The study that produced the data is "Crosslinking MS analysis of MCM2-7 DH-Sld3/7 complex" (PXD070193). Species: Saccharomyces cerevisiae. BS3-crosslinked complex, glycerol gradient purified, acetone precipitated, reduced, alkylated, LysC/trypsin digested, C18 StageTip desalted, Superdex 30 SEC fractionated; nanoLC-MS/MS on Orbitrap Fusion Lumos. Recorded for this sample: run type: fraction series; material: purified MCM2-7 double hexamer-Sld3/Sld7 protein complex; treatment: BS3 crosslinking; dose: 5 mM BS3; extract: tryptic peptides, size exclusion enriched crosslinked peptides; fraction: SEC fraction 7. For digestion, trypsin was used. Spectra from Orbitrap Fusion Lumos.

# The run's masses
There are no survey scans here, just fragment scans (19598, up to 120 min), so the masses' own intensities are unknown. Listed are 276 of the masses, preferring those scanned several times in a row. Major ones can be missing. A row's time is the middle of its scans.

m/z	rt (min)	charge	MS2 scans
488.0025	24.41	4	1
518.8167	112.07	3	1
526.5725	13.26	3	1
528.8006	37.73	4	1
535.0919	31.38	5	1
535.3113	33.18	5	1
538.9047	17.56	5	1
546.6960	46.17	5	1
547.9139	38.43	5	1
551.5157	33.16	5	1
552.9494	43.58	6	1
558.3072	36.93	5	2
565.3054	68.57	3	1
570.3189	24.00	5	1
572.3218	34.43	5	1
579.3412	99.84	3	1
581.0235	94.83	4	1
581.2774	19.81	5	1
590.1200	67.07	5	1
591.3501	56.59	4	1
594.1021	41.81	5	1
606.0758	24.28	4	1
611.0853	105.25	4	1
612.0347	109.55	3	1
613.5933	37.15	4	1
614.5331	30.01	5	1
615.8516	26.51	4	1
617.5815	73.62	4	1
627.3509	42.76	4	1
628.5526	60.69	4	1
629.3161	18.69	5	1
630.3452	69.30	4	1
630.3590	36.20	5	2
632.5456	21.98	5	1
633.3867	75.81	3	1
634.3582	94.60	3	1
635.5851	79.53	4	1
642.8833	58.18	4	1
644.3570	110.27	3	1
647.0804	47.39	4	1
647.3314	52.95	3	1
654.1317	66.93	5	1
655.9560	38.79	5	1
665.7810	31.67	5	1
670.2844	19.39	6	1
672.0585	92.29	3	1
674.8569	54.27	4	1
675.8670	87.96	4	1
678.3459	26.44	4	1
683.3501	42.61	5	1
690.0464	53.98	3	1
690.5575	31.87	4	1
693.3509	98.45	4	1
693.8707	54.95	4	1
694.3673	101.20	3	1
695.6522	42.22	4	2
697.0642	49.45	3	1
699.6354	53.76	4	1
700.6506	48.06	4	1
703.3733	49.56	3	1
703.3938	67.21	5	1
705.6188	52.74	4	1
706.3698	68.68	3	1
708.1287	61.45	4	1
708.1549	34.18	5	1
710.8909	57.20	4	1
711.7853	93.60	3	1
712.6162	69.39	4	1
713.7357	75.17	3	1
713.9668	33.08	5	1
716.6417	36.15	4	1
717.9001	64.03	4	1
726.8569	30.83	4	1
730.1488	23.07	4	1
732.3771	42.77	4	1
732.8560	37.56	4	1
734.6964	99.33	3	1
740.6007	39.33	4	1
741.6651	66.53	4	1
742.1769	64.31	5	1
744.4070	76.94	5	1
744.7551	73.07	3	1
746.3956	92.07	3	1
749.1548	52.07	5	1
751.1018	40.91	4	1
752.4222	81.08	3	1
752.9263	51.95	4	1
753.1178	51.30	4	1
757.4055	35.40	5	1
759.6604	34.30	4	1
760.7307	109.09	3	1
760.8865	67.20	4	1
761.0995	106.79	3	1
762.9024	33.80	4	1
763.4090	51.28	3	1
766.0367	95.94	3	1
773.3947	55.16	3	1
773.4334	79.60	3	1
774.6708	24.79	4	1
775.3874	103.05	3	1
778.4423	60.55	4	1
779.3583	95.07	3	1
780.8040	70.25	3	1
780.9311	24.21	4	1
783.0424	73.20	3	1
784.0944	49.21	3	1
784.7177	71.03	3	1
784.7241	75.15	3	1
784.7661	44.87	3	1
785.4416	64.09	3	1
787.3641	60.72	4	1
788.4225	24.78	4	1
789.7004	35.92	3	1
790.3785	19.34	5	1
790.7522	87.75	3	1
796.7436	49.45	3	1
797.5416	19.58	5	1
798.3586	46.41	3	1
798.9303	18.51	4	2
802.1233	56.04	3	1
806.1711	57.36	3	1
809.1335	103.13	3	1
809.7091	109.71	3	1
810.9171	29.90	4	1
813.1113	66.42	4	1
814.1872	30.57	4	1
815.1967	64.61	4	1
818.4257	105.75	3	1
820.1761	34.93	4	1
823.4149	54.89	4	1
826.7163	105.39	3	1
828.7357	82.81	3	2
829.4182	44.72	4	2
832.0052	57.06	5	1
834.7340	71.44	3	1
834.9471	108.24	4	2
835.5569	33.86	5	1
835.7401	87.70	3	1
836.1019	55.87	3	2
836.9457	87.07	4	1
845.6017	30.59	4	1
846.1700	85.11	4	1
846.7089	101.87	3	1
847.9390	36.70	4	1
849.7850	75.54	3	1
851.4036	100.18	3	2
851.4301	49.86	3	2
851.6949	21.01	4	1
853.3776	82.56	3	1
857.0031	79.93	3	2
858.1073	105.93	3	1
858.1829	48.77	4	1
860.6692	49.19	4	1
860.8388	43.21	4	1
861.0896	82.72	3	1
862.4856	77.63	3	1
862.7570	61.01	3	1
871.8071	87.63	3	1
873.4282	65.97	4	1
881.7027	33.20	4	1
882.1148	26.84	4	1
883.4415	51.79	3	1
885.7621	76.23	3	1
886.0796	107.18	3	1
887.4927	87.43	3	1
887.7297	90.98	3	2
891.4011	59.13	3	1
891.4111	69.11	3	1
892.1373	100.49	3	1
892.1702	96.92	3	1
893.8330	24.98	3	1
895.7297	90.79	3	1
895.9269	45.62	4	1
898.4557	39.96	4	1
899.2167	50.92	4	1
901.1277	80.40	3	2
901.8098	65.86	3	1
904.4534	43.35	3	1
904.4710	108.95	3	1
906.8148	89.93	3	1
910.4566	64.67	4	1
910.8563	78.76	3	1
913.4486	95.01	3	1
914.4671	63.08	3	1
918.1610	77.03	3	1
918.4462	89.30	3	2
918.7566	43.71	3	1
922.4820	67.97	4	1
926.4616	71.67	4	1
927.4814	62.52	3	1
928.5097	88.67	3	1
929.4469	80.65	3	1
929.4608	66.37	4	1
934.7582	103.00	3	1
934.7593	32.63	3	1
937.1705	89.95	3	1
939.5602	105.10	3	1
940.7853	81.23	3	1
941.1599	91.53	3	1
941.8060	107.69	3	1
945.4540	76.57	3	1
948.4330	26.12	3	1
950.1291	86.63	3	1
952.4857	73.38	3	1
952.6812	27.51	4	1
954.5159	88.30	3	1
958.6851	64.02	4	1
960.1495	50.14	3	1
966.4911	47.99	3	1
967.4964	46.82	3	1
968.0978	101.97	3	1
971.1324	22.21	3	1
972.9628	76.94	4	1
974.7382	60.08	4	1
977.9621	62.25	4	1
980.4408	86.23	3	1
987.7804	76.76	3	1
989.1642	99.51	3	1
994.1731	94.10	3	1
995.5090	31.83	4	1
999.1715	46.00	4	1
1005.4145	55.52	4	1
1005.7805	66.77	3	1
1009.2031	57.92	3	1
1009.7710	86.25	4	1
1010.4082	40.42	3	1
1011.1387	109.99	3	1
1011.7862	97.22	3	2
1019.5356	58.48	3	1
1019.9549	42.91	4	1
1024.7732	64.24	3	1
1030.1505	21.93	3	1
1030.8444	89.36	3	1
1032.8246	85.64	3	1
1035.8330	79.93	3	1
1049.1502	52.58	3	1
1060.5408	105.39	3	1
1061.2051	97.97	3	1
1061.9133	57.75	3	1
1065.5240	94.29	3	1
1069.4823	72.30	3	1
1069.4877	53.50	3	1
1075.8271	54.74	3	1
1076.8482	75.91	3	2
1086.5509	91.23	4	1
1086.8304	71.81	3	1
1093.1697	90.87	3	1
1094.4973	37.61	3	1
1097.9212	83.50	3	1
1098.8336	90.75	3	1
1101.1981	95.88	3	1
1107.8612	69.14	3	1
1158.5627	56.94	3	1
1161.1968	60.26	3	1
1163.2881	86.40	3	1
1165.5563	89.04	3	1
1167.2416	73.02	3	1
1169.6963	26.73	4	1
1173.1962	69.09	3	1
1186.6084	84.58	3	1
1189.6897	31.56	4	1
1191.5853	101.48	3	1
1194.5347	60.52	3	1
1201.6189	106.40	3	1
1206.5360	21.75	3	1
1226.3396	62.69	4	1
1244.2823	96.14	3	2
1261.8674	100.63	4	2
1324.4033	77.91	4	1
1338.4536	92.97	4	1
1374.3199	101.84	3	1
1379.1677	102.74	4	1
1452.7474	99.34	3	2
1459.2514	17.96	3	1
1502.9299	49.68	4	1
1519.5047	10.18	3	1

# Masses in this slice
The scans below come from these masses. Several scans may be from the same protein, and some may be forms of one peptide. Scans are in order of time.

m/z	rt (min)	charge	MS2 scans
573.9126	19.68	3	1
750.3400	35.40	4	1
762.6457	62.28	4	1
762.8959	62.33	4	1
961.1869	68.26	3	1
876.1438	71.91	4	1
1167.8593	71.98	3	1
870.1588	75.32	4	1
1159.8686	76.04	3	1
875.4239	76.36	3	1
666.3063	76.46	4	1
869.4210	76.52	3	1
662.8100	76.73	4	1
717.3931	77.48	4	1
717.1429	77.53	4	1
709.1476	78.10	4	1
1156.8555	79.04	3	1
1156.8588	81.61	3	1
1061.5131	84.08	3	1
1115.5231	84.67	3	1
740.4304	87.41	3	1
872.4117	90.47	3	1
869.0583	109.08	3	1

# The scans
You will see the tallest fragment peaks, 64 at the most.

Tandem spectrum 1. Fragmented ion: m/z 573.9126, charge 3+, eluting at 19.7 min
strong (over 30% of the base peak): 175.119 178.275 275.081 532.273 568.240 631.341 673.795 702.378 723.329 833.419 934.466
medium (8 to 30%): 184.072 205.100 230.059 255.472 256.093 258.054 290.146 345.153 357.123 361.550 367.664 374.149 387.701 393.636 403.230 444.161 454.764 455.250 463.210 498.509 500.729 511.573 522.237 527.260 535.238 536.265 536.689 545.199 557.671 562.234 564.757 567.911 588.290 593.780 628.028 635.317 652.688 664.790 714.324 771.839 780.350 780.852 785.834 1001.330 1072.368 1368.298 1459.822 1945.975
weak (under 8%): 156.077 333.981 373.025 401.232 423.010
Top candidate: C[Carbamidomethyl]NVC[Carbamidomethyl]DHTMAVEIDR - 99%
Peak labels: y12²⁺ = 723.33, y6 = 702.38, y7 = 833.42, y4 = 532.27, y11²⁺ = 673.80, y5 = 631.34, y1 = 175.12, b2 = 275.08, parent-NH3³⁺ = 568.24, y8 = 934.47, y11-H2O²⁺ = 664.79, y3 = 403.23, b2-NH3 = 258.05, b3 = 374.15, parent-H2O³⁺ = 567.91, y13-NH3²⁺ = 771.84, y12-H2O²⁺ = 714.32, y9-H2O²⁺ = 527.26, b9-NH3 = 1072.37, y10²⁺ = 593.78, b7²⁺ = 444.16, b6²⁺ = 393.64, y13²⁺ = 780.35, b9²⁺ = 545.20, b3-NH3 = 357.12, y2 = 290.15, b9-NH3²⁺ = 536.69, b8-NH3 = 1001.33, y9²⁺ = 536.27

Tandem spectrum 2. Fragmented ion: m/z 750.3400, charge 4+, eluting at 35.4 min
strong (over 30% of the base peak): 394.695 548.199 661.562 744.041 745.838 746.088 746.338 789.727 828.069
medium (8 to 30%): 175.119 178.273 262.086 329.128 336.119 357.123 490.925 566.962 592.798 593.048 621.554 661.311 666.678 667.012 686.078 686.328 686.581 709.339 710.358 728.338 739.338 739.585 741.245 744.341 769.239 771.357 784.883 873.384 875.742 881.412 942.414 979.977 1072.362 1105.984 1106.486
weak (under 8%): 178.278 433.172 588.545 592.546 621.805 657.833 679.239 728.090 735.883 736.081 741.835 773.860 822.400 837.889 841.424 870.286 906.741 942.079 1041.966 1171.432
Top candidate: C[Carbamidomethyl]N[Ammonia-loss]VC[Carbamidomethyl]DHTMAVEIDRGVIQEPARC[Carbamidomethyl]ER - 70%
Peak labels: parent-NH3⁴⁺ isotope = 746.34, parent-NH3⁴⁺ = 746.09, y19³⁺ = 744.04, parent-H2O⁴⁺ = 745.84, y22⁴⁺ isotope = 661.56, y20³⁺ = 789.73, y21³⁺ = 828.07, y6²⁺ = 394.70, y22³⁺ = 881.41, y22⁴⁺ = 661.31, y18³⁺ = 710.36, y12³⁺ = 490.93, y14³⁺ = 566.96, b19²⁺ isotope = 1106.49, y17³⁺ isotope = 667.01, b24³⁺ isotope = 942.41, b3 = 357.12, a3 = 329.13, y23⁴⁺ 2nd isotope = 686.58, y1 = 175.12, b6 = 769.24, y17³⁺ = 666.68, b19²⁺ = 1105.98, b9 = 1072.36, y23⁴⁺ = 686.08, y13-NH3²⁺ = 784.88, y6-NH3 = 771.36, y23⁴⁺ isotope = 686.33, a6 = 741.25, y11²⁺ = 657.83, b10 = 1171.43, y12²⁺ = 735.88, b7 = 870.29, b24³⁺ = 942.08, y14-NH3²⁺ = 841.42

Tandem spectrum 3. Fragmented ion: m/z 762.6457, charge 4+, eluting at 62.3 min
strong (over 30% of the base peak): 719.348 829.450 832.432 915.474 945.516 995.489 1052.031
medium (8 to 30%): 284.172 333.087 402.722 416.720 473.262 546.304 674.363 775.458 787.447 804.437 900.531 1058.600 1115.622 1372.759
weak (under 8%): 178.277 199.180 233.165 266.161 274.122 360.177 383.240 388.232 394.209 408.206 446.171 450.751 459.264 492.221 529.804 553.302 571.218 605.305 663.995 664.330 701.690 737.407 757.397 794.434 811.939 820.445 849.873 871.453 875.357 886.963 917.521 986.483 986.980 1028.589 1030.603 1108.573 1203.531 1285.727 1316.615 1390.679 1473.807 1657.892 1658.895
Top candidate: YRGDINILLC[Carbamidomethyl]GDPSTSK[Acetyl]SQILQYVHK - 90%
Peak labels: b7 = 832.43, y14²⁺ = 829.45, b6 = 719.35, b8 = 945.52, y17²⁺ = 995.49, y18²⁺ = 1052.03, y16²⁺ = 915.47, b9 = 1058.60, y9 = 1115.62, a7 = 804.44, b7²⁺ = 416.72, y6 = 787.45, int C[Carbamidomethyl]GD = 333.09, y2 = 284.17, y4 = 546.30, y5 = 674.36, b8²⁺ = 473.26, y11 = 1372.76, y7 = 900.53, int LC[Carbamidomethyl]GD = 446.17, y14 isotope = 1658.90, y10 = 1285.73, y17-NH3²⁺ = 986.98, y14-H2O²⁺ = 820.45, y15²⁺ = 886.96, b6²⁺ = 360.18, a8 = 917.52, a9 = 1030.60, y17³⁺ isotope = 664.33, y8 = 1028.59, y14 = 1657.89, y19²⁺ = 1108.57, y14³⁺ = 553.30, b7-NH3²⁺ = 408.21, y3 = 383.24, y12 = 1473.81, int LC[Carbamidomethyl] = 274.12, b12 = 1390.68, b5 = 605.31, y17³⁺ = 664.00, b4 = 492.22, y2-H2O = 266.16, y18³⁺ = 701.69, y12²⁺ = 737.41, b9²⁺ = 529.80, y17-H2O²⁺ = 986.48

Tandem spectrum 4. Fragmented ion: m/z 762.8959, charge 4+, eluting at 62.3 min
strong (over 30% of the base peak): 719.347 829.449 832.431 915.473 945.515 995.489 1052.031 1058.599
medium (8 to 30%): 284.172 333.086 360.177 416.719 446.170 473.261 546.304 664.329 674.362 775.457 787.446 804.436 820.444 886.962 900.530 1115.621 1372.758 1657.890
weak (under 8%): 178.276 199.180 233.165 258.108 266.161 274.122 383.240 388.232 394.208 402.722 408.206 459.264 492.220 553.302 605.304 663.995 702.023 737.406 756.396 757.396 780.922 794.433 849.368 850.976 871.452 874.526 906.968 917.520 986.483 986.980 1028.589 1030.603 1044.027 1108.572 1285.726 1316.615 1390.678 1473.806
Top candidate: YRGDINILLC[Carbamidomethyl]GDPSTSK[Acetyl]SQILQYVHK selected as M+1 - 99%
Peak labels: b7 = 832.43, y14²⁺ = 829.45, b6 = 719.35, b8 = 945.52, y17²⁺ = 995.49, y18²⁺ = 1052.03, y16²⁺ = 915.47, b9 = 1058.60, a7 = 804.44, b7²⁺ = 416.72, y9 = 1115.62, y6 = 787.45, int C[Carbamidomethyl]GD = 333.09, y4 = 546.30, b8²⁺ = 473.26, y2 = 284.17, y5 = 674.36, y11 = 1372.76, b6²⁺ = 360.18, y15²⁺ = 886.96, y7 = 900.53, y14 = 1657.89, y17³⁺ isotope = 664.33, y14-H2O²⁺ = 820.44, int LC[Carbamidomethyl]GD = 446.17, y17-NH3²⁺ = 986.98, y10 = 1285.73, a8 = 917.52, int LC[Carbamidomethyl] = 274.12, b7-NH3²⁺ = 408.21, y8 = 1028.59, y3 = 383.24, y19²⁺ = 1108.57, y17-H2O²⁺ = 986.48, y12 = 1473.81, b5 = 605.30, b12 = 1390.68, b4 = 492.22, a9 = 1030.60, y14³⁺ = 553.30, y17³⁺ = 664.00, y12²⁺ = 737.41, y2-H2O = 266.16, y16-NH3²⁺ = 906.97, y13²⁺ = 780.92

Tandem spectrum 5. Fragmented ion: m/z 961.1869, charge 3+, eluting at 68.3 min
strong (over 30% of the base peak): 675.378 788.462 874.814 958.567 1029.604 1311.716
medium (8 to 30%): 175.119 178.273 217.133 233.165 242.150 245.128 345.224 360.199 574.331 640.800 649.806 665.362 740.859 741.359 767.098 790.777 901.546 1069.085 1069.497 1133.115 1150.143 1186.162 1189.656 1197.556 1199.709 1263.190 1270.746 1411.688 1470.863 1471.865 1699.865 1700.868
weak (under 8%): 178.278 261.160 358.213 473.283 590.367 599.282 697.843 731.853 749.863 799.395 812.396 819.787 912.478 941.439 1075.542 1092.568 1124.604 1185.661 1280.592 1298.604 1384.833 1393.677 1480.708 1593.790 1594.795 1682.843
Top candidate: SVLHEVM[Oxidation]EQQTISIAK[Acetyl]AGIITTLNAR - 90%
Peak labels: y9 = 958.57, y10 = 1029.60, y7 = 788.46, y6 = 675.38, y12 = 1270.75, y11 = 1199.71, y8 = 901.55, y14 isotope = 1471.87, b11-H2O²⁺ = 640.80, y14 = 1470.86, y5 = 574.33, y1 = 175.12, b11²⁺ = 649.81, b9 = 1069.50, b13-H2O²⁺ isotope = 741.36, b12 = 1411.69, b13-H2O²⁺ = 740.86, y3 = 360.20, int AK[Acetyl] = 242.15, b10 = 1197.56, b6 = 665.36, b15 = 1682.84, b7 = 812.40, b12-H2O = 1393.68, y4 = 473.28, b11-H2O = 1280.59, b14-H2O isotope = 1594.80, b11 = 1298.60, b10²⁺ = 599.28, b8 = 941.44, b13-H2O = 1480.71, b14-H2O = 1593.79, b13²⁺ = 749.86

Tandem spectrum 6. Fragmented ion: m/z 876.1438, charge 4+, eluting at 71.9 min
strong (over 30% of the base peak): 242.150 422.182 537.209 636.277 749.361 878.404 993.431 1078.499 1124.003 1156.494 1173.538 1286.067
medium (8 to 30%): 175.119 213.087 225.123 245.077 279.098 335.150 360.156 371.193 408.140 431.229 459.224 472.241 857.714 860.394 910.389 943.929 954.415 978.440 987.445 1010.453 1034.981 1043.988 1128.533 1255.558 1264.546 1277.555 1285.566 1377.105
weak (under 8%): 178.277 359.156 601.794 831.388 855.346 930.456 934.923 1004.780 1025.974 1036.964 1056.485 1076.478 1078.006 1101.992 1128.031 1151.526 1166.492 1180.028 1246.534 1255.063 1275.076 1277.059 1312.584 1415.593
Top candidate: LQETPDFVPDGQTPHSISLC[Carbamidomethyl]VYDELVDSC[Carbamidomethyl]R with an aluminium ion in place of three protons (+23.958 Da); the site is not settled - 90%
Peak labels: y5 = 636.28, y4 = 537.21, y8 = 993.43, y3 = 422.18, y6 = 749.36, y9 = 1156.49, b2 = 242.15, b20²⁺ = 1124.00, y7 = 878.40, b21²⁺ = 1173.54, int PDF = 360.16, y10 = 1255.56, b19-H2O²⁺ = 1034.98, b19²⁺ = 1043.99, int PD = 213.09, b3 = 371.19, b4 = 472.24, int PDFV = 459.22, b18²⁺ = 987.45, int YDE = 408.14, b2-NH3 = 225.12, int DE = 245.08, b24²⁺ = 1377.11, int YD = 279.10, b17²⁺ = 943.93, y22-H2O²⁺ = 1277.56, y7-H2O = 860.39, y2 = 335.15, y1 = 175.12, b17-H2O²⁺ = 934.92, b23²⁺ = 1312.58, b22²⁺ = 1255.06, b10 = 1166.49, b7 = 831.39, int QET = 359.16, b8 = 930.46, y11 = 1415.59

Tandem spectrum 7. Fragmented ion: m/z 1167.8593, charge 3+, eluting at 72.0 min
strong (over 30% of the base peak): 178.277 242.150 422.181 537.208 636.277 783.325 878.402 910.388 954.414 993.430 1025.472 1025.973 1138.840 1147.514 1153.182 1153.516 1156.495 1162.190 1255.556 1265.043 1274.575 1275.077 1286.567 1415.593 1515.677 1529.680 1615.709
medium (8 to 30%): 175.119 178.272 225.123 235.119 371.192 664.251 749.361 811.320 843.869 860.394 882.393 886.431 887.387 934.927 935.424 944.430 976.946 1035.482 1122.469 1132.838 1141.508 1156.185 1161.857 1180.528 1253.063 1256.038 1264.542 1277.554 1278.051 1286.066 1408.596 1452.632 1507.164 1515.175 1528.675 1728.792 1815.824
The same neutral mass and time as scan 6, whose y4, y5, y6, y7, y8, y9, y10 and y11 recur. So it is probably the same peptide, though this scan can't settle it alone.
Top candidate: no peptide assigned

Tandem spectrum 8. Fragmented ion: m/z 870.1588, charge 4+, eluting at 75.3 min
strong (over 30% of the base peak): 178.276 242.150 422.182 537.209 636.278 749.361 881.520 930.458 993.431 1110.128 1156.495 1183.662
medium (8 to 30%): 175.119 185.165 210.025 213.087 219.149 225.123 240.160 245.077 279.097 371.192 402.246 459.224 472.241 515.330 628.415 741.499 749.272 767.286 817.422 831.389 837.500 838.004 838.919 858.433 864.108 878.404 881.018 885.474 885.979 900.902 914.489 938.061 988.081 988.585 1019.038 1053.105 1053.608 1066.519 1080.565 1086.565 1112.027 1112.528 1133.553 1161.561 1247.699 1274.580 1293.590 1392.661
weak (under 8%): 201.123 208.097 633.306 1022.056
Against scan 6, this peptide measures about 23.94 Da lighter. The peaks in common include that scan's y1, y3, y4, y5, y6, y7, y8 and y9. Shifted by that mass, divided by the ion's charge: that scan's b20²⁺ to 1112.03, b21²⁺ to 1161.56.
Top candidate: LQETPDFVPDGQTPHSISLC[Carbamidomethyl]VYDELVDSC[Carbamidomethyl]R - 90%
Peak labels: y5 = 636.28, y4 = 537.21, b2 = 242.15, y8 = 993.43, y9 = 1156.50, y6 = 749.36, y3 = 422.18, b8 = 930.46, y7 = 878.40, y1 = 175.12, y22²⁺ = 1274.58, b20²⁺ isotope = 1112.53, b7 = 831.39, b3 = 371.19, b21²⁺ = 1161.56, b4 = 472.24, b2-NH3 = 225.12, int PDFV = 459.22, b20²⁺ = 1112.03

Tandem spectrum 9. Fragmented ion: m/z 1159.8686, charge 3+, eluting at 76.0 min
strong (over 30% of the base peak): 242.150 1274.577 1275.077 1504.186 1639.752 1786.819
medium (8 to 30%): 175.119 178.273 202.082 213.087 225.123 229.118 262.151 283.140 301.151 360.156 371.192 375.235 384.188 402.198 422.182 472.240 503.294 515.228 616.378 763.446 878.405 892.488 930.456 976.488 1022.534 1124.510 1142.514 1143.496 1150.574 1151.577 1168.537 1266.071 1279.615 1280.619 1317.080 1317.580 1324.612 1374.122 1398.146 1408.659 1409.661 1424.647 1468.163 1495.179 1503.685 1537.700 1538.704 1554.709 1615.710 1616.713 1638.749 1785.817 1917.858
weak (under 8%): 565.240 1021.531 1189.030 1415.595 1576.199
The same neutral mass as scan 8, at another charge. The peaks in common include that scan's b2, b3, b4, b8, y1, y3, y7 and y22²⁺.
Top candidate: LQETPDFVPDGQTPHSISLC[Carbamidomethyl]VYDELVDSC[Carbamidomethyl]R - 90%
Peak labels: y22²⁺ isotope = 1275.08, y26²⁺ isotope = 1504.19, y22²⁺ = 1274.58, b2 = 242.15, y26²⁺ = 1503.69, b3 = 371.19, int PDF = 360.16, y13 isotope = 1616.71, y3 = 422.18, int GQTP = 384.19, y13 = 1615.71, b4 = 472.24, y22-NH3²⁺ = 1266.07, y20²⁺ = 1168.54, y7 = 878.41, y1 = 175.12, y26-NH3²⁺ = 1495.18, b2-NH3 = 225.12, b8 = 930.46, y11 = 1415.60

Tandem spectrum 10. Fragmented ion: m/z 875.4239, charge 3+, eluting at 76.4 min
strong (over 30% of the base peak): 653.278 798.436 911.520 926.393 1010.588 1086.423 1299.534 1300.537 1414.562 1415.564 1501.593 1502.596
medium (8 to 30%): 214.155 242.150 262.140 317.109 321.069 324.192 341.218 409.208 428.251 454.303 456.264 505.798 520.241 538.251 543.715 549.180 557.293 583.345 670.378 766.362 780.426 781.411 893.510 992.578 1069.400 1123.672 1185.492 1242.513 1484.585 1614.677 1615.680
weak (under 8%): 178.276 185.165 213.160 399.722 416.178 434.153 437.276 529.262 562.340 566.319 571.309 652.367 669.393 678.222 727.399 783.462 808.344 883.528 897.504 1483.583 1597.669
Top candidate: QLVLESGALVLSDGGVC[Carbamidomethyl]C[Carbamidomethyl]IDEFDK - 99%
Peak labels: y8 = 1086.42, b9 = 911.52, b8 = 798.44, y13 isotope = 1502.60, y5 = 653.28, y13 = 1501.59, y11 = 1299.53, y11 isotope = 1300.54, b10 = 1010.59, y7 = 926.39, y12 isotope = 1415.56, y12 = 1414.56, y3 = 409.21, b9-H2O = 893.51, y2 = 262.14, y14 isotope = 1615.68, y10 = 1242.51, y4 = 538.25, y6 = 766.36, y8²⁺ = 543.72, b8-H2O = 780.43, b10-H2O = 992.58, b3 = 341.22, b6 = 670.38, y14 = 1614.68, b2 = 242.15, y9 = 1185.49, a2 = 214.16, b8-NH3 = 781.41, int C[Carbamidomethyl]C[Carbamidomethyl]ID = 549.18, y8-NH3 = 1069.40, y13-H2O isotope = 1484.59, int C[Carbamidomethyl]C[Carbamidomethyl] = 321.07, b3-NH3 = 324.19, b5 = 583.35, b11 = 1123.67, int SDGG = 317.11, b4 = 454.30, y4-H2O = 520.24, b7 = 727.40, b6-H2O = 652.37, b5-NH3 = 566.32, b4-NH3 = 437.28, a9 = 883.53, y13-H2O = 1483.58, int LV-CO = 185.17, int LV = 213.16, int C[Carbamidomethyl]C[Carbamidomethyl]I = 434.15

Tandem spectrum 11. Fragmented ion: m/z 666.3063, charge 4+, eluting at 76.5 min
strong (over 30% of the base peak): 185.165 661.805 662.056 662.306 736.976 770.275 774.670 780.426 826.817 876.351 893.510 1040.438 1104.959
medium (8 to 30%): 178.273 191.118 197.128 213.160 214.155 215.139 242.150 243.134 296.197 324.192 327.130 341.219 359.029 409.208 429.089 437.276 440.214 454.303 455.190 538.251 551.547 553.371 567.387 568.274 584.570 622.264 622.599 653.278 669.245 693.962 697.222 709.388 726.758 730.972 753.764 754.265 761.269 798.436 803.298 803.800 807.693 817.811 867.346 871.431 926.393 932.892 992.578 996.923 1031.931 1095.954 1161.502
Against scan 10, this peptide measures about 37.95 Da heavier. Recurring here: that scan's b2, b3, b4, b8, y3, y4, y5 and y7.
Top candidate: QLVLESGALVLSDGGVC[Carbamidomethyl]C[Carbamidomethyl]IDEFDK with a calcium ion in place of two protons (+37.947 Da); the site is not settled - 90%
Peak labels: y14²⁺ = 826.82, parent-NH3⁴⁺ isotope = 662.31, parent-NH3⁴⁺ = 662.06, b8-H2O = 780.43, y15²⁺ = 876.35, y13²⁺ = 770.28, parent-H2O⁴⁺ = 661.81, y19²⁺ = 1040.44, b9-H2O = 893.51, int LV-CO = 185.17, y20²⁺ = 1104.96, b7-H2O = 709.39, a2 = 214.16, y16²⁺ = 932.89, y14-H2O²⁺ = 817.81, y18²⁺ = 996.92, y5 = 653.28, y4 = 538.25, b3-NH3 = 324.19, b8 = 798.44, int LV = 213.16, y15-H2O²⁺ = 867.35, int LE = 243.13, b2 = 242.15, y13-H2O²⁺ = 761.27, y7-NH3²⁺ = 455.19, int LE-CO = 215.14, y12²⁺ = 726.76, b3 = 341.22, y19-NH3²⁺ = 1031.93, b10-H2O = 992.58, y21²⁺ = 1161.50, y20-H2O²⁺ = 1095.95, b4-NH3 = 437.28, b4 = 454.30, y7 = 926.39, y3 = 409.21

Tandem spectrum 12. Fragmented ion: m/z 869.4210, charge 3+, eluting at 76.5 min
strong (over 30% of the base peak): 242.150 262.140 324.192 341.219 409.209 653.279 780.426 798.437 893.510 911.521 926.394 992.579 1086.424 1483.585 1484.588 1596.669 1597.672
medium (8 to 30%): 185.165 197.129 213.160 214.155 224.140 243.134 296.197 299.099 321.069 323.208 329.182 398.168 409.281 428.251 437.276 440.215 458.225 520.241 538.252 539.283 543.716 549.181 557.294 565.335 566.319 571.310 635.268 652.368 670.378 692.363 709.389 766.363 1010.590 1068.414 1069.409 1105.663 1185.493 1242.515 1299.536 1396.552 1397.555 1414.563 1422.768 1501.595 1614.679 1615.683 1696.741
Against scan 10, this peptide measures about 18.01 Da lighter. The peaks in common include that scan's y6, y7, y8, y8²⁺, y9, y10, y11 and y12. Moved by the same mass: that scan's y13 to 1483.59, y14 to 1596.67.
Top candidate: QLVLESGALVLS[Dehydrated]DGGVC[Carbamidomethyl]C[Carbamidomethyl]IDEFDK - 55% or QLVLESGALVLSD[Dehydrated]GGVC[Carbamidomethyl]C[Carbamidomethyl]IDEFDK - 35%
Localization is not certain.
Peak labels (first sequence): y8 = 1086.42, b9-H2O = 893.51, b10-H2O = 992.58, b8-H2O = 780.43, y5 = 653.28, b8 = 798.44, y13 isotope = 1484.59, b9 = 911.52, y14 isotope = 1597.67, y7 = 926.39, y13 = 1483.59, y3 = 409.21, y14 = 1596.67, y2 = 262.14, b3-NH3 = 324.19, b2 = 242.15, b3 = 341.22, y4 = 538.25, a2 = 214.16, y4-H2O = 520.24, b10 = 1010.59, y11 = 1299.54, y6 = 766.36, b6 = 670.38, b4-NH3 = 437.28, y8²⁺ = 543.72, y12-H2O isotope = 1397.56, y8-H2O isotope = 1069.41, b5-NH3 = 566.32, int C[Carbamidomethyl]C[Carbamidomethyl]ID = 549.18, int LE = 243.13, y12-H2O = 1396.55, int SGAL = 329.18, y8-H2O = 1068.41, b11-H2O = 1105.66, int C[Carbamidomethyl]C[Carbamidomethyl] = 321.07, int LV-CO = 185.17, b6-H2O = 652.37, y10 = 1242.52, b7-H2O = 709.39, int LV = 213.16, y12 = 1414.56, b5-H2O = 565.34, y9 = 1185.49, int S[Dehydrated]DGG = 299.10, y5-H2O = 635.27, b2-H2O = 224.14, b3-H2O = 323.21

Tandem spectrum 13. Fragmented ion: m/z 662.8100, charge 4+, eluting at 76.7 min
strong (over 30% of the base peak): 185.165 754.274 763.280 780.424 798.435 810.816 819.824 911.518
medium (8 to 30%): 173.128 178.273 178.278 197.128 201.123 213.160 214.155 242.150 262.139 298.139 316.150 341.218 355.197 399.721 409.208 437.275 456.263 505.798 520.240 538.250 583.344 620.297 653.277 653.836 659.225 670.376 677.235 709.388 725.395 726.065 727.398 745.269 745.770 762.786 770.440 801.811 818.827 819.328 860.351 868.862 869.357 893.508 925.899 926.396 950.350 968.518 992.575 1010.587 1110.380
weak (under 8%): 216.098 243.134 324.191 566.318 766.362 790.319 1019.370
Compared with scan 10, this peptide measures about 23.96 Da heavier. Shared peaks include scan 10's b6, b7, b8, b9, b10, y2, y3 and y4. Shifted by that mass: scan 10's y5 to 677.24, y6 to 790.32, y7 to 950.35, y8 to 1110.38.
Top candidate: QLVLESGALVLSDGGVC[Carbamidomethyl]C[Carbamidomethyl]IDEFDK with an aluminium ion in place of three protons (+23.958 Da) (unlocalised) - 90%
Peak labels: b8 = 798.44, b9 = 911.52, y14²⁺ = 819.82, b8-H2O = 780.42, y13²⁺ = 763.28, y14-H2O²⁺ = 810.82, int LV-CO = 185.17, y13-H2O²⁺ = 754.27, y15²⁺ = 869.36, b9-H2O = 893.51, b7 = 727.40, b10 = 1010.59, y5 = 677.24, int LV = 213.16, y2 = 262.14, y3 = 409.21, b7-H2O = 709.39, b3 = 341.22, y4-H2O = 520.24, y16²⁺ isotope = 926.40, y15-H2O²⁺ = 860.35, b6 = 670.38, y8 = 1110.38, int LS = 201.12, b2 = 242.15, y4 = 538.25, b10-H2O = 992.58, y16²⁺ = 925.90, a2 = 214.16, int LSD-H2O = 298.14, b5 = 583.34, y5-H2O = 659.23, y7 = 950.35, int LSD = 316.15, b4-NH3 = 437.28, a8 = 770.44, int LS-CO = 173.13, b3-NH3 = 324.19, int SGA = 216.10, y6 = 790.32, int LE = 243.13, b5-NH3 = 566.32

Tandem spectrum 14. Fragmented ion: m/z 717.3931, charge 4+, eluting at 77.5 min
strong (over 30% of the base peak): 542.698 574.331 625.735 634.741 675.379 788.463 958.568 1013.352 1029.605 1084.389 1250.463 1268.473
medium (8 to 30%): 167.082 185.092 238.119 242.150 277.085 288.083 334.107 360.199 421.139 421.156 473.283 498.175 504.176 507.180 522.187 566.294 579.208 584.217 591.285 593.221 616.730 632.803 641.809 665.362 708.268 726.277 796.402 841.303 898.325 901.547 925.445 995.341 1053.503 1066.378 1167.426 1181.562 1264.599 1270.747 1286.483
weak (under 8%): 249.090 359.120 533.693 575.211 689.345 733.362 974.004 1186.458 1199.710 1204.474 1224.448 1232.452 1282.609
Top candidate: SVLHEVMEQQTISIAK[Acetyl]AGIITTLNAR selected as M+1 - 99%
Peak labels: y6 = 675.38, y7 = 788.46, y9 = 958.57, y10 = 1029.61, y5 = 574.33, b8 = 925.45, b11-H2O²⁺ = 632.80, b6 = 665.36, b9 = 1053.50, b7 = 796.40, y4 = 473.28, b11²⁺ = 641.81, y8 = 901.55, int AK[Acetyl] = 242.15, y3 = 360.20, b11-H2O = 1264.60, b10 = 1181.56, y12 = 1270.75, b5 = 566.29, b10²⁺ = 591.29, y11 = 1199.71, b18-H2O²⁺ = 974.00, b12-H2O²⁺ = 689.35, b11 = 1282.61

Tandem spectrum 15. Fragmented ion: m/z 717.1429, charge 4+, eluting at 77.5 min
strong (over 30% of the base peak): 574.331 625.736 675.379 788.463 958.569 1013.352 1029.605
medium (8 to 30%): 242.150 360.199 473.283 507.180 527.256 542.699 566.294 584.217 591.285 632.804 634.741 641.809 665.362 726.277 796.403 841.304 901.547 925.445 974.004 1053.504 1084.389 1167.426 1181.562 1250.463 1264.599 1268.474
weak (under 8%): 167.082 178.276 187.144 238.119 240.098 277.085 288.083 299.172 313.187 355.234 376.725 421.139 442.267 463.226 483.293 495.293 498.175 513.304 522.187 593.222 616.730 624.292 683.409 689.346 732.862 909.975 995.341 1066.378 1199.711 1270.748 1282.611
Relative to scan 5, the neutral mass is about 16.00 Da lighter. The peaks in common include scan 5's y5, y6, y7, y8, y9, y10, y11 and y12. Shifted by that mass, divided by the ion's charge: scan 5's b7 to 796.40, b8 to 925.45, b9 to 1053.50, b10 to 1181.56, b10²⁺ to 591.29.
Top candidate: SVLHEVMEQQTISIAK[Acetyl]AGIITTLNAR - 90%
Peak labels: y6 = 675.38, y7 = 788.46, y9 = 958.57, y10 = 1029.61, y5 = 574.33, b8 = 925.45, b11-H2O²⁺ = 632.80, b7 = 796.40, b6 = 665.36, b11²⁺ = 641.81, y4 = 473.28, b9 = 1053.50, y3 = 360.20, y8 = 901.55, int AK[Acetyl] = 242.15, b10²⁺ = 591.29, b10 = 1181.56, b11-H2O = 1264.60, b5 = 566.29, b18-H2O²⁺ = 974.00, b9²⁺ = 527.26, b12-H2O²⁺ = 689.35, y11 = 1199.71, y12 = 1270.75, b13-H2O²⁺ = 732.86, int SIAK[Acetyl] = 442.27, int AK[Acetyl]A = 313.19, y13-H2O²⁺ = 683.41, b11 = 1282.61, b16-H2O²⁺ = 909.98, b8²⁺ = 463.23, int IAK[Acetyl] = 355.23, int K[Acetyl]AG = 299.17

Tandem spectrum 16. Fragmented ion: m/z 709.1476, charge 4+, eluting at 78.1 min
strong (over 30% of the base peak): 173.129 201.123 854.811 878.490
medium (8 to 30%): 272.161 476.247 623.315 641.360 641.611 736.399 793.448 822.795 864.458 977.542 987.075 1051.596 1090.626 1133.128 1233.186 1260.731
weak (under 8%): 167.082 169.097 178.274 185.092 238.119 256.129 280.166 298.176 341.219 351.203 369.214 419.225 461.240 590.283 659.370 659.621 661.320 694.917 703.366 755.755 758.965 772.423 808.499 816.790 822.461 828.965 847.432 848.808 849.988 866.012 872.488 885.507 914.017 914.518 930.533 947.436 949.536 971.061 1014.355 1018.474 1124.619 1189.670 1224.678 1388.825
Top candidate: SIAPSIYELEDVKKGILLQLFGGTNK - 99%
Peak labels: a2 = 173.13, y23³⁺ = 854.81, y24³⁺ = 878.49, b2 = 201.12, y20²⁺ = 1133.13, y6 = 623.32, y7 = 736.40, y22²⁺ = 1233.19, y5 = 476.25, y8 = 864.46, y9 = 977.54, y22³⁺ isotope = 822.80, b3 = 272.16, y19²⁺ = 1051.60, y18²⁺ = 987.08, y12 = 1260.73, y10 = 1090.63, y23⁴⁺ = 641.36, y23⁴⁺ isotope = 641.61, y21³⁺ = 793.45, y22³⁺ = 822.46, y15²⁺ = 808.50, y21²⁺ = 1189.67, y17²⁺ = 930.53, int PSI-H2O = 280.17, int PS = 185.09, int PSI = 298.18, int APS = 256.13, y8-NH3 = 847.43, y16²⁺ = 866.01, a4 = 341.22, b4 = 369.21, b16²⁺ = 872.49, int PSIYE = 590.28, y20³⁺ = 755.76, y13²⁺ = 694.92, b4-H2O = 351.20, y13 = 1388.83, int PS-H2O = 167.08, y20-NH3²⁺ = 1124.62, y4 = 419.23, int AP = 169.10, int APS-H2O = 238.12, y14²⁺ = 758.97, int PSIYEL = 703.37, int PSIY = 461.24, y22-NH3²⁺ = 1224.68

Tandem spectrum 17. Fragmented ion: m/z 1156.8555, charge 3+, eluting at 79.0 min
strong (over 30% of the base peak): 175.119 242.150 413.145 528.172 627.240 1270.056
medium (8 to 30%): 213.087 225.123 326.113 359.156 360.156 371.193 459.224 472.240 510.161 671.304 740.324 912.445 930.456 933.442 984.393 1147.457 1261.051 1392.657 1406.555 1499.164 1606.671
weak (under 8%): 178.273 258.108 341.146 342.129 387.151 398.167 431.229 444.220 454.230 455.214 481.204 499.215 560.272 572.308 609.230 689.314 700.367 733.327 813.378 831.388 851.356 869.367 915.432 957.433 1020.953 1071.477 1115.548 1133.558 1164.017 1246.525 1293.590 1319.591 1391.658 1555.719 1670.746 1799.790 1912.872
Compared with scan 9, the neutral mass is about 9.04 Da lighter. Shared peaks include scan 9's b2, b3, b4, b8 and y1. Shifted by that mass, divided by the ion's charge: scan 9's y3 to 413.15, y7 to 869.37, y11 to 1406.56, y13 to 1606.67, y20²⁺ to 1164.02.
Top candidate: LQETPDFVPDGQTPHSISLC[Carbamidomethyl]VYDELVDSC[Trioxidation]R - 90%
Peak labels: y4 = 528.17, y5 = 627.24, y1 = 175.12, b2 = 242.15, y22²⁺ = 1270.06, y3 = 413.15, y2 = 326.11, b8 = 930.46, y6 = 740.32, y4-H2O = 510.16, y9 = 1147.46, b3 = 371.19, int PDF = 360.16, b4 = 472.24, int PDFV = 459.22, y8 = 984.39, y26²⁺ = 1499.16, b2-NH3 = 225.12, b8-H2O = 912.45, int PD = 213.09, y22-H2O²⁺ = 1261.05, y13 = 1606.67, int QET = 359.16, y11 = 1406.56, int PDFVPD = 671.30, y7-H2O = 851.36, y17²⁺ = 1020.95, y10 = 1246.53, b7 = 831.39, b4-H2O = 454.23, y5-H2O = 609.23, y7 = 869.37, int PDGQT = 499.22, int PDGQ = 398.17, int QE = 258.11, int QET-H2O = 341.15, y23²⁺ = 1319.59, b4-NH3 = 455.21, y18²⁺ = 1071.48, b7-H2O = 813.38, y20²⁺ = 1164.02

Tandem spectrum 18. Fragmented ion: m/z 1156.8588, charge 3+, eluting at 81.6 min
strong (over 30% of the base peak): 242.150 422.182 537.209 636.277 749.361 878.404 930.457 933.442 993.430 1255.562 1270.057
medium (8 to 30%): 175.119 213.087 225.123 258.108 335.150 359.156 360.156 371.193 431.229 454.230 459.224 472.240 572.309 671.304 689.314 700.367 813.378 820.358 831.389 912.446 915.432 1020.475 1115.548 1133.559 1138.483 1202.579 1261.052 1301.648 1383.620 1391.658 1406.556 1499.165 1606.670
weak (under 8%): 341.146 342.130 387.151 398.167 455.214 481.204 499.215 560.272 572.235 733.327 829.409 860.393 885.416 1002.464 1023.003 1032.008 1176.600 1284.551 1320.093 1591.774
Same precursor as scan 17, but 3 min later. A modification may sit on another residue here, which would move the fragments between the two sites. The peaks in common include that scan's b4, b7, b8, y1, y11, y13, y22²⁺ and y26²⁺.
Top candidate: LQETPDFVPDGQTPHSISLC[Trioxidation]VYDELVDSC[Carbamidomethyl]R - 90%
Peak labels: y4 = 537.21, y8 = 993.43, y10 = 1255.56, y3 = 422.18, b2 = 242.15, y7 = 878.40, y5 = 636.28, y6 = 749.36, y22²⁺ = 1270.06, b8 = 930.46, y11 = 1406.56, b4 = 472.24, int PDF = 360.16, b3 = 371.19, b8-H2O = 912.45, int PDFV = 459.22, b2-NH3 = 225.12, int PD = 213.09, int QET = 359.16, b7 = 831.39, int PDFVPD = 671.30, y9-H2O = 1138.48, y26²⁺ = 1499.17, y1 = 175.12, b4-H2O = 454.23, y22-H2O²⁺ = 1261.05, y2 = 335.15, b7-H2O = 813.38, y13 = 1606.67, int QE = 258.11, b4-NH3 = 455.21, b19²⁺ = 1032.01, int PDGQT = 499.22, int QET-H2O = 341.15, int PDGQ = 398.17, b19-H2O²⁺ = 1023.00

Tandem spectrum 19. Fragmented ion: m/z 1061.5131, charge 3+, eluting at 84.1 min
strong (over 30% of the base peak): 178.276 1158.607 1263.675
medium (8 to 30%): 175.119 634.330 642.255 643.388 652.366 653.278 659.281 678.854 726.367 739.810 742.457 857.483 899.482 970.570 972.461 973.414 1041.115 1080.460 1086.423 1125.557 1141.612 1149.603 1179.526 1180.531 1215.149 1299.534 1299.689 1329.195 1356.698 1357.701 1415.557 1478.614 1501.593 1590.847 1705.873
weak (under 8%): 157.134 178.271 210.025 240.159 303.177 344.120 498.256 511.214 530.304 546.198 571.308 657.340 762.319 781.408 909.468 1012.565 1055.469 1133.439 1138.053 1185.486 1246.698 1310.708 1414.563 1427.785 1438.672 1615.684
Compared with scan 10, the neutral mass is about 558.27 Da heavier. The peaks in common include that scan's y5, y8, y9, y11, y12 and y13. Moved by the same mass: scan 10's b3 to 899.48 (b8 here), b4 to 1012.57 (b9 here), b5 to 1141.61 (b10 here), b8 to 1356.70 (b13 here).
Top candidate: DVDTKQLVLESGALVLSDGGVC[Carbamidomethyl]C[Carbamidomethyl]IDEFDK - 90%
Peak labels: y13 = 1501.59, y11 = 1299.53, y8 = 1086.42, y5 = 653.28, b8 = 899.48, b13²⁺ = 678.85, b12-H2O²⁺ = 634.33, b13 isotope = 1357.70, y12 isotope = 1415.56, b10 = 1141.61, b13 = 1356.70, b10²⁺ = 571.31, y9 = 1185.49, b9 = 1012.57, y12 = 1414.56

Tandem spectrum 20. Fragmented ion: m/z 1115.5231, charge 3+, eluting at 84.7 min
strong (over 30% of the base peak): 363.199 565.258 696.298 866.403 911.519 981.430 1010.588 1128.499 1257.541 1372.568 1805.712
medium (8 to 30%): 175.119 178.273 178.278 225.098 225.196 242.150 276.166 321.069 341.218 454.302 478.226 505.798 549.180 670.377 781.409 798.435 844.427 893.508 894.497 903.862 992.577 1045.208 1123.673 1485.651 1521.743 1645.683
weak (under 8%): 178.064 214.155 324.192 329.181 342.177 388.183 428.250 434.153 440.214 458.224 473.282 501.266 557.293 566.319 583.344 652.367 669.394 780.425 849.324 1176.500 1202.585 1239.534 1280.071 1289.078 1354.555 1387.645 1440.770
Top candidate: QLVLESGALVLSDGGVC[Carbamidomethyl]C[Carbamidomethyl]IDEFDK[Acetyl]MSDSTR selected as M+1 - 99%
Peak labels: y11 = 1372.57, y5 = 565.26, y8 = 981.43, y6 = 696.30, y7 = 866.40, y9 = 1128.50, b9 = 911.52, y10 = 1257.54, y14 = 1805.71, y3 = 363.20, b10 = 1010.59, b8 = 798.44, y12 = 1485.65, y13 = 1645.68, b3 = 341.22, b6 = 670.38, y1 = 175.12, b10-H2O = 992.58, y4 = 478.23, int C[Carbamidomethyl]C[Carbamidomethyl] = 321.07, b8-NH3 = 781.41, y2 = 276.17, b4 = 454.30, b2 = 242.15, int C[Carbamidomethyl]C[Carbamidomethyl]ID = 549.18, b11 = 1123.67, b9-H2O = 893.51, b9-NH3 = 894.50, b5-NH3 = 566.32, y10-H2O = 1239.53, b6-H2O = 652.37, int C[Carbamidomethyl]C[Carbamidomethyl]I = 434.15, b5 = 583.34, y11-H2O = 1354.56, a2 = 214.16, b8-H2O = 780.43, b3-NH3 = 324.19, int SGAL = 329.18

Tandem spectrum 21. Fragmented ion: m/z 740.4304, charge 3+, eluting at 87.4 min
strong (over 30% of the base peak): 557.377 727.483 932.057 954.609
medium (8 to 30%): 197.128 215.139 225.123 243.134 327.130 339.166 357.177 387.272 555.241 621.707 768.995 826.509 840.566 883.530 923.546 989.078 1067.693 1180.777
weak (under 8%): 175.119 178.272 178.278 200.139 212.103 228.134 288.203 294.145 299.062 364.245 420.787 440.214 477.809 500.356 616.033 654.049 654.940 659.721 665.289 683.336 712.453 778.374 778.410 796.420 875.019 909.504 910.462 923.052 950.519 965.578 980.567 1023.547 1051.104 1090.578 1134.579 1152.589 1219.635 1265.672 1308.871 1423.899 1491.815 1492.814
Top candidate: ELNPNDIDKLINLK[Acetyl]GLVLR - 90%
Peak labels: y16²⁺ = 932.06, y5 = 557.38, y8 = 954.61, y6 = 727.48, a2 = 215.14, y9 = 1067.69, y16³⁺ = 621.71, y17²⁺ = 989.08, y7 = 840.57, b3-H2O = 339.17, b2 = 243.13, y10 = 1180.78, b3 = 357.18, y15²⁺ = 883.53, b2-H2O = 225.12, y14²⁺ = 826.51, int PND = 327.13, y16-NH3²⁺ = 923.55, y13²⁺ = 769.00, y3 = 387.27, int PNDID = 555.24, y12²⁺ = 712.45, b10-H2O = 1134.58, y12 = 1423.90, y17³⁺ = 659.72, int PNDIDK = 683.34, y11 = 1308.87, y1 = 175.12, y2 = 288.20, y7²⁺ = 420.79, y6²⁺ = 364.25, int LN = 228.13, b10 = 1152.59, b13 = 1492.81, int NP = 212.10, int PNDI = 440.21, y17-NH3²⁺ = 980.57, y11²⁺ = 654.94, b6-H2O = 665.29, y4 = 500.36, y8²⁺ = 477.81, int LN-CO = 200.14, y16-H2O²⁺ = 923.05, y15-NH3²⁺ = 875.02, b7-H2O = 778.37, b11 = 1265.67

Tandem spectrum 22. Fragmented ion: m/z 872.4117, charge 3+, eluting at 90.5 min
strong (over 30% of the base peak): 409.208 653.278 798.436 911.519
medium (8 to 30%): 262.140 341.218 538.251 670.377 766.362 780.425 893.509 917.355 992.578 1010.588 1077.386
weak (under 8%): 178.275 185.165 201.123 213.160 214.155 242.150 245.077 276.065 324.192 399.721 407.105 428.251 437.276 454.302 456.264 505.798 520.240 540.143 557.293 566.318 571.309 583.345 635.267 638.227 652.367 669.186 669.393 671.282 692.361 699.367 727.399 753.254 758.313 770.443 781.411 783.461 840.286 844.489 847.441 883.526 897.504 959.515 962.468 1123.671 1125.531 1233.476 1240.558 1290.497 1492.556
Relative to scan 10, the neutral mass is about 9.04 Da lighter. Recurring here: scan 10's b9, b10, b11, y2, y3, y4, y5 and y6. Shifted by that mass: scan 10's y7 to 917.36, y8 to 1077.39, y10 to 1233.48, y11 to 1290.50, y13 to 1492.56.
Top candidate: QLVLESGALVLSDGGVC[Carbamidomethyl]C[Trioxidation]IDEFDK - 90%
Peak labels: y5 = 653.28, y3 = 409.21, b9 = 911.52, b8 = 798.44, y2 = 262.14, b10 = 1010.59, y4 = 538.25, y6 = 766.36, b9-H2O = 893.51, b8-H2O = 780.43, b3 = 341.22, y8 = 1077.39, b10-H2O = 992.58, y7 = 917.36, b6 = 670.38, b2 = 242.15, y11 = 1290.50, y4-H2O = 520.24, b8-NH3 = 781.41, y5-H2O = 635.27, a2 = 214.16, int C[Carbamidomethyl]C[Trioxidation]ID = 540.14, y13 = 1492.56, b7 = 727.40, b4 = 454.30, b5 = 583.35, y10 = 1233.48, a9 = 883.53, b6-H2O = 652.37, int DE = 245.08, b5-NH3 = 566.32, b11 = 1123.67, int LV-CO = 185.17, b4-NH3 = 437.28, b3-NH3 = 324.19, int LV = 213.16, a8 = 770.44, int LS = 201.12

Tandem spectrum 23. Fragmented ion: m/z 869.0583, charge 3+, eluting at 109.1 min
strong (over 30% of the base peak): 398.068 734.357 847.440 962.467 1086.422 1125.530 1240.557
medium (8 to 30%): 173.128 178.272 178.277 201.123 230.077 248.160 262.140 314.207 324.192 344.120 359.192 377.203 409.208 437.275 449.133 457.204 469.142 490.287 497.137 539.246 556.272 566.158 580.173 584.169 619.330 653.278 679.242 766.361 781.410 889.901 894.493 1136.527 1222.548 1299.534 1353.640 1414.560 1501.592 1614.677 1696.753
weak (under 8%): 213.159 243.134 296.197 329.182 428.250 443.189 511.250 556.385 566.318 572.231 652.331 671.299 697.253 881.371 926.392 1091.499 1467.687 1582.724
Top candidate: DC[Trioxidation]MVSLIVDNNLDYDLDEIETK - 85%
Peak labels: y10 = 1240.56, b3 = 398.07, y9 = 1125.53, y8 = 962.47, y7 = 847.44, y6 = 734.36, a4 = 469.14, b6-H2O = 679.24, y2 = 248.16, y11 = 1353.64, b4 = 497.14, y3 = 377.20, b5-H2O = 566.16, y14 = 1696.75, int SLI = 314.21, y3-H2O = 359.19, y5 = 619.33, y4 = 490.29, int DN = 230.08, int DNNL = 457.20, int DNN = 344.12, int SL = 201.12, int SL-CO = 173.13, b5 = 584.17, y10-H2O = 1222.55, y15-NH3²⁺ = 889.90, int EI = 243.13, y12 = 1467.69, b6 = 697.25, int VDNN = 443.19, int SLI-H2O = 296.20, int IV = 213.16

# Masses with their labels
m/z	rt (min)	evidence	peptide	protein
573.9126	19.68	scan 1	C[Carbamidomethyl]NVC[Carbamidomethyl]DHTMAVEIDR	MCM4
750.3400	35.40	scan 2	C[Carbamidomethyl]N[Ammonia-loss]VC[Carbamidomethyl]DHTMAVEIDRGVIQEPARC[Carbamidomethyl]ER (uncertain)	MCM4, if the peptide is right
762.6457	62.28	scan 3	YRGDINILLC[Carbamidomethyl]GDPSTSK[Acetyl]SQILQYVHK	MCM4
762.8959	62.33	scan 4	YRGDINILLC[Carbamidomethyl]GDPSTSK[Acetyl]SQILQYVHK selected as M+1	MCM4
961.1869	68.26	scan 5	SVLHEVM[Oxidation]EQQTISIAK[Acetyl]AGIITTLNAR	MCM4
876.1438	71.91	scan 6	LQETPDFVPDGQTPHSISLC[Carbamidomethyl]VYDELVDSC[Carbamidomethyl]R with an aluminium ion in place of three protons (+23.958 Da); the site is not settled	MCM4
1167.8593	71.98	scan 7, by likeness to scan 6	LQETPDFVPDGQTPHSISLC[Carbamidomethyl]VYDELVDSC[Carbamidomethyl]R plus an aluminium ion in place of three protons (+23.958 Da), site not determined	MCM4
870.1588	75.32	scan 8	LQETPDFVPDGQTPHSISLC[Carbamidomethyl]VYDELVDSC[Carbamidomethyl]R	MCM4
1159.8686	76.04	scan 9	LQETPDFVPDGQTPHSISLC[Carbamidomethyl]VYDELVDSC[Carbamidomethyl]R	MCM4
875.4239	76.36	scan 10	QLVLESGALVLSDGGVC[Carbamidomethyl]C[Carbamidomethyl]IDEFDK	MCM4
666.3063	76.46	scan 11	QLVLESGALVLSDGGVC[Carbamidomethyl]C[Carbamidomethyl]IDEFDK and a calcium ion in place of two protons (+37.947 Da), position not fixed by the fragments	MCM4
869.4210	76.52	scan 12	QLVLESGALVLS[Dehydrated]DGGVC[Carbamidomethyl]C[Carbamidomethyl]IDEFDK (site uncertain)	MCM4
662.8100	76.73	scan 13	QLVLESGALVLSDGGVC[Carbamidomethyl]C[Carbamidomethyl]IDEFDK and an aluminium ion in place of three protons (+23.958 Da), position not fixed by the fragments	MCM4
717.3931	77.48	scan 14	SVLHEVMEQQTISIAK[Acetyl]AGIITTLNAR selected as M+1	MCM4
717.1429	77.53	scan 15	SVLHEVMEQQTISIAK[Acetyl]AGIITTLNAR	MCM4
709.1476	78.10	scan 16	SIAPSIYELEDVKKGILLQLFGGTNK	MCM4
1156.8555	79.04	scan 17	LQETPDFVPDGQTPHSISLC[Carbamidomethyl]VYDELVDSC[Trioxidation]R	MCM4
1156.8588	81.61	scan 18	LQETPDFVPDGQTPHSISLC[Trioxidation]VYDELVDSC[Carbamidomethyl]R	MCM4
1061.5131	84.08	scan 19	DVDTKQLVLESGALVLSDGGVC[Carbamidomethyl]C[Carbamidomethyl]IDEFDK	MCM4
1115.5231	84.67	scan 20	QLVLESGALVLSDGGVC[Carbamidomethyl]C[Carbamidomethyl]IDEFDK[Acetyl]MSDSTR selected as M+1	MCM4
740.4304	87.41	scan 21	ELNPNDIDKLINLK[Acetyl]GLVLR	MCM4
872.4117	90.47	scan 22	QLVLESGALVLSDGGVC[Carbamidomethyl]C[Trioxidation]IDEFDK	MCM4
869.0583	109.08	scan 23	DC[Trioxidation]MVSLIVDNNLDYDLDEIETK	MCM4

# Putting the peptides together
- Scans 1, 3, 4, 5, 6, 8, 9, 10, 11, 12, 13, 14, 15, 16, 17, 18, 19, 20, 21, 22 and 23: 10 peptides of DNA replication licensing factor MCM4 (MCM4, P30665). These scans cover residues 278-299, 316-334, 349-362, 399-428, 525-550, 558-583 and 608-668 of its 933 residues. Scan 2 may belong here too.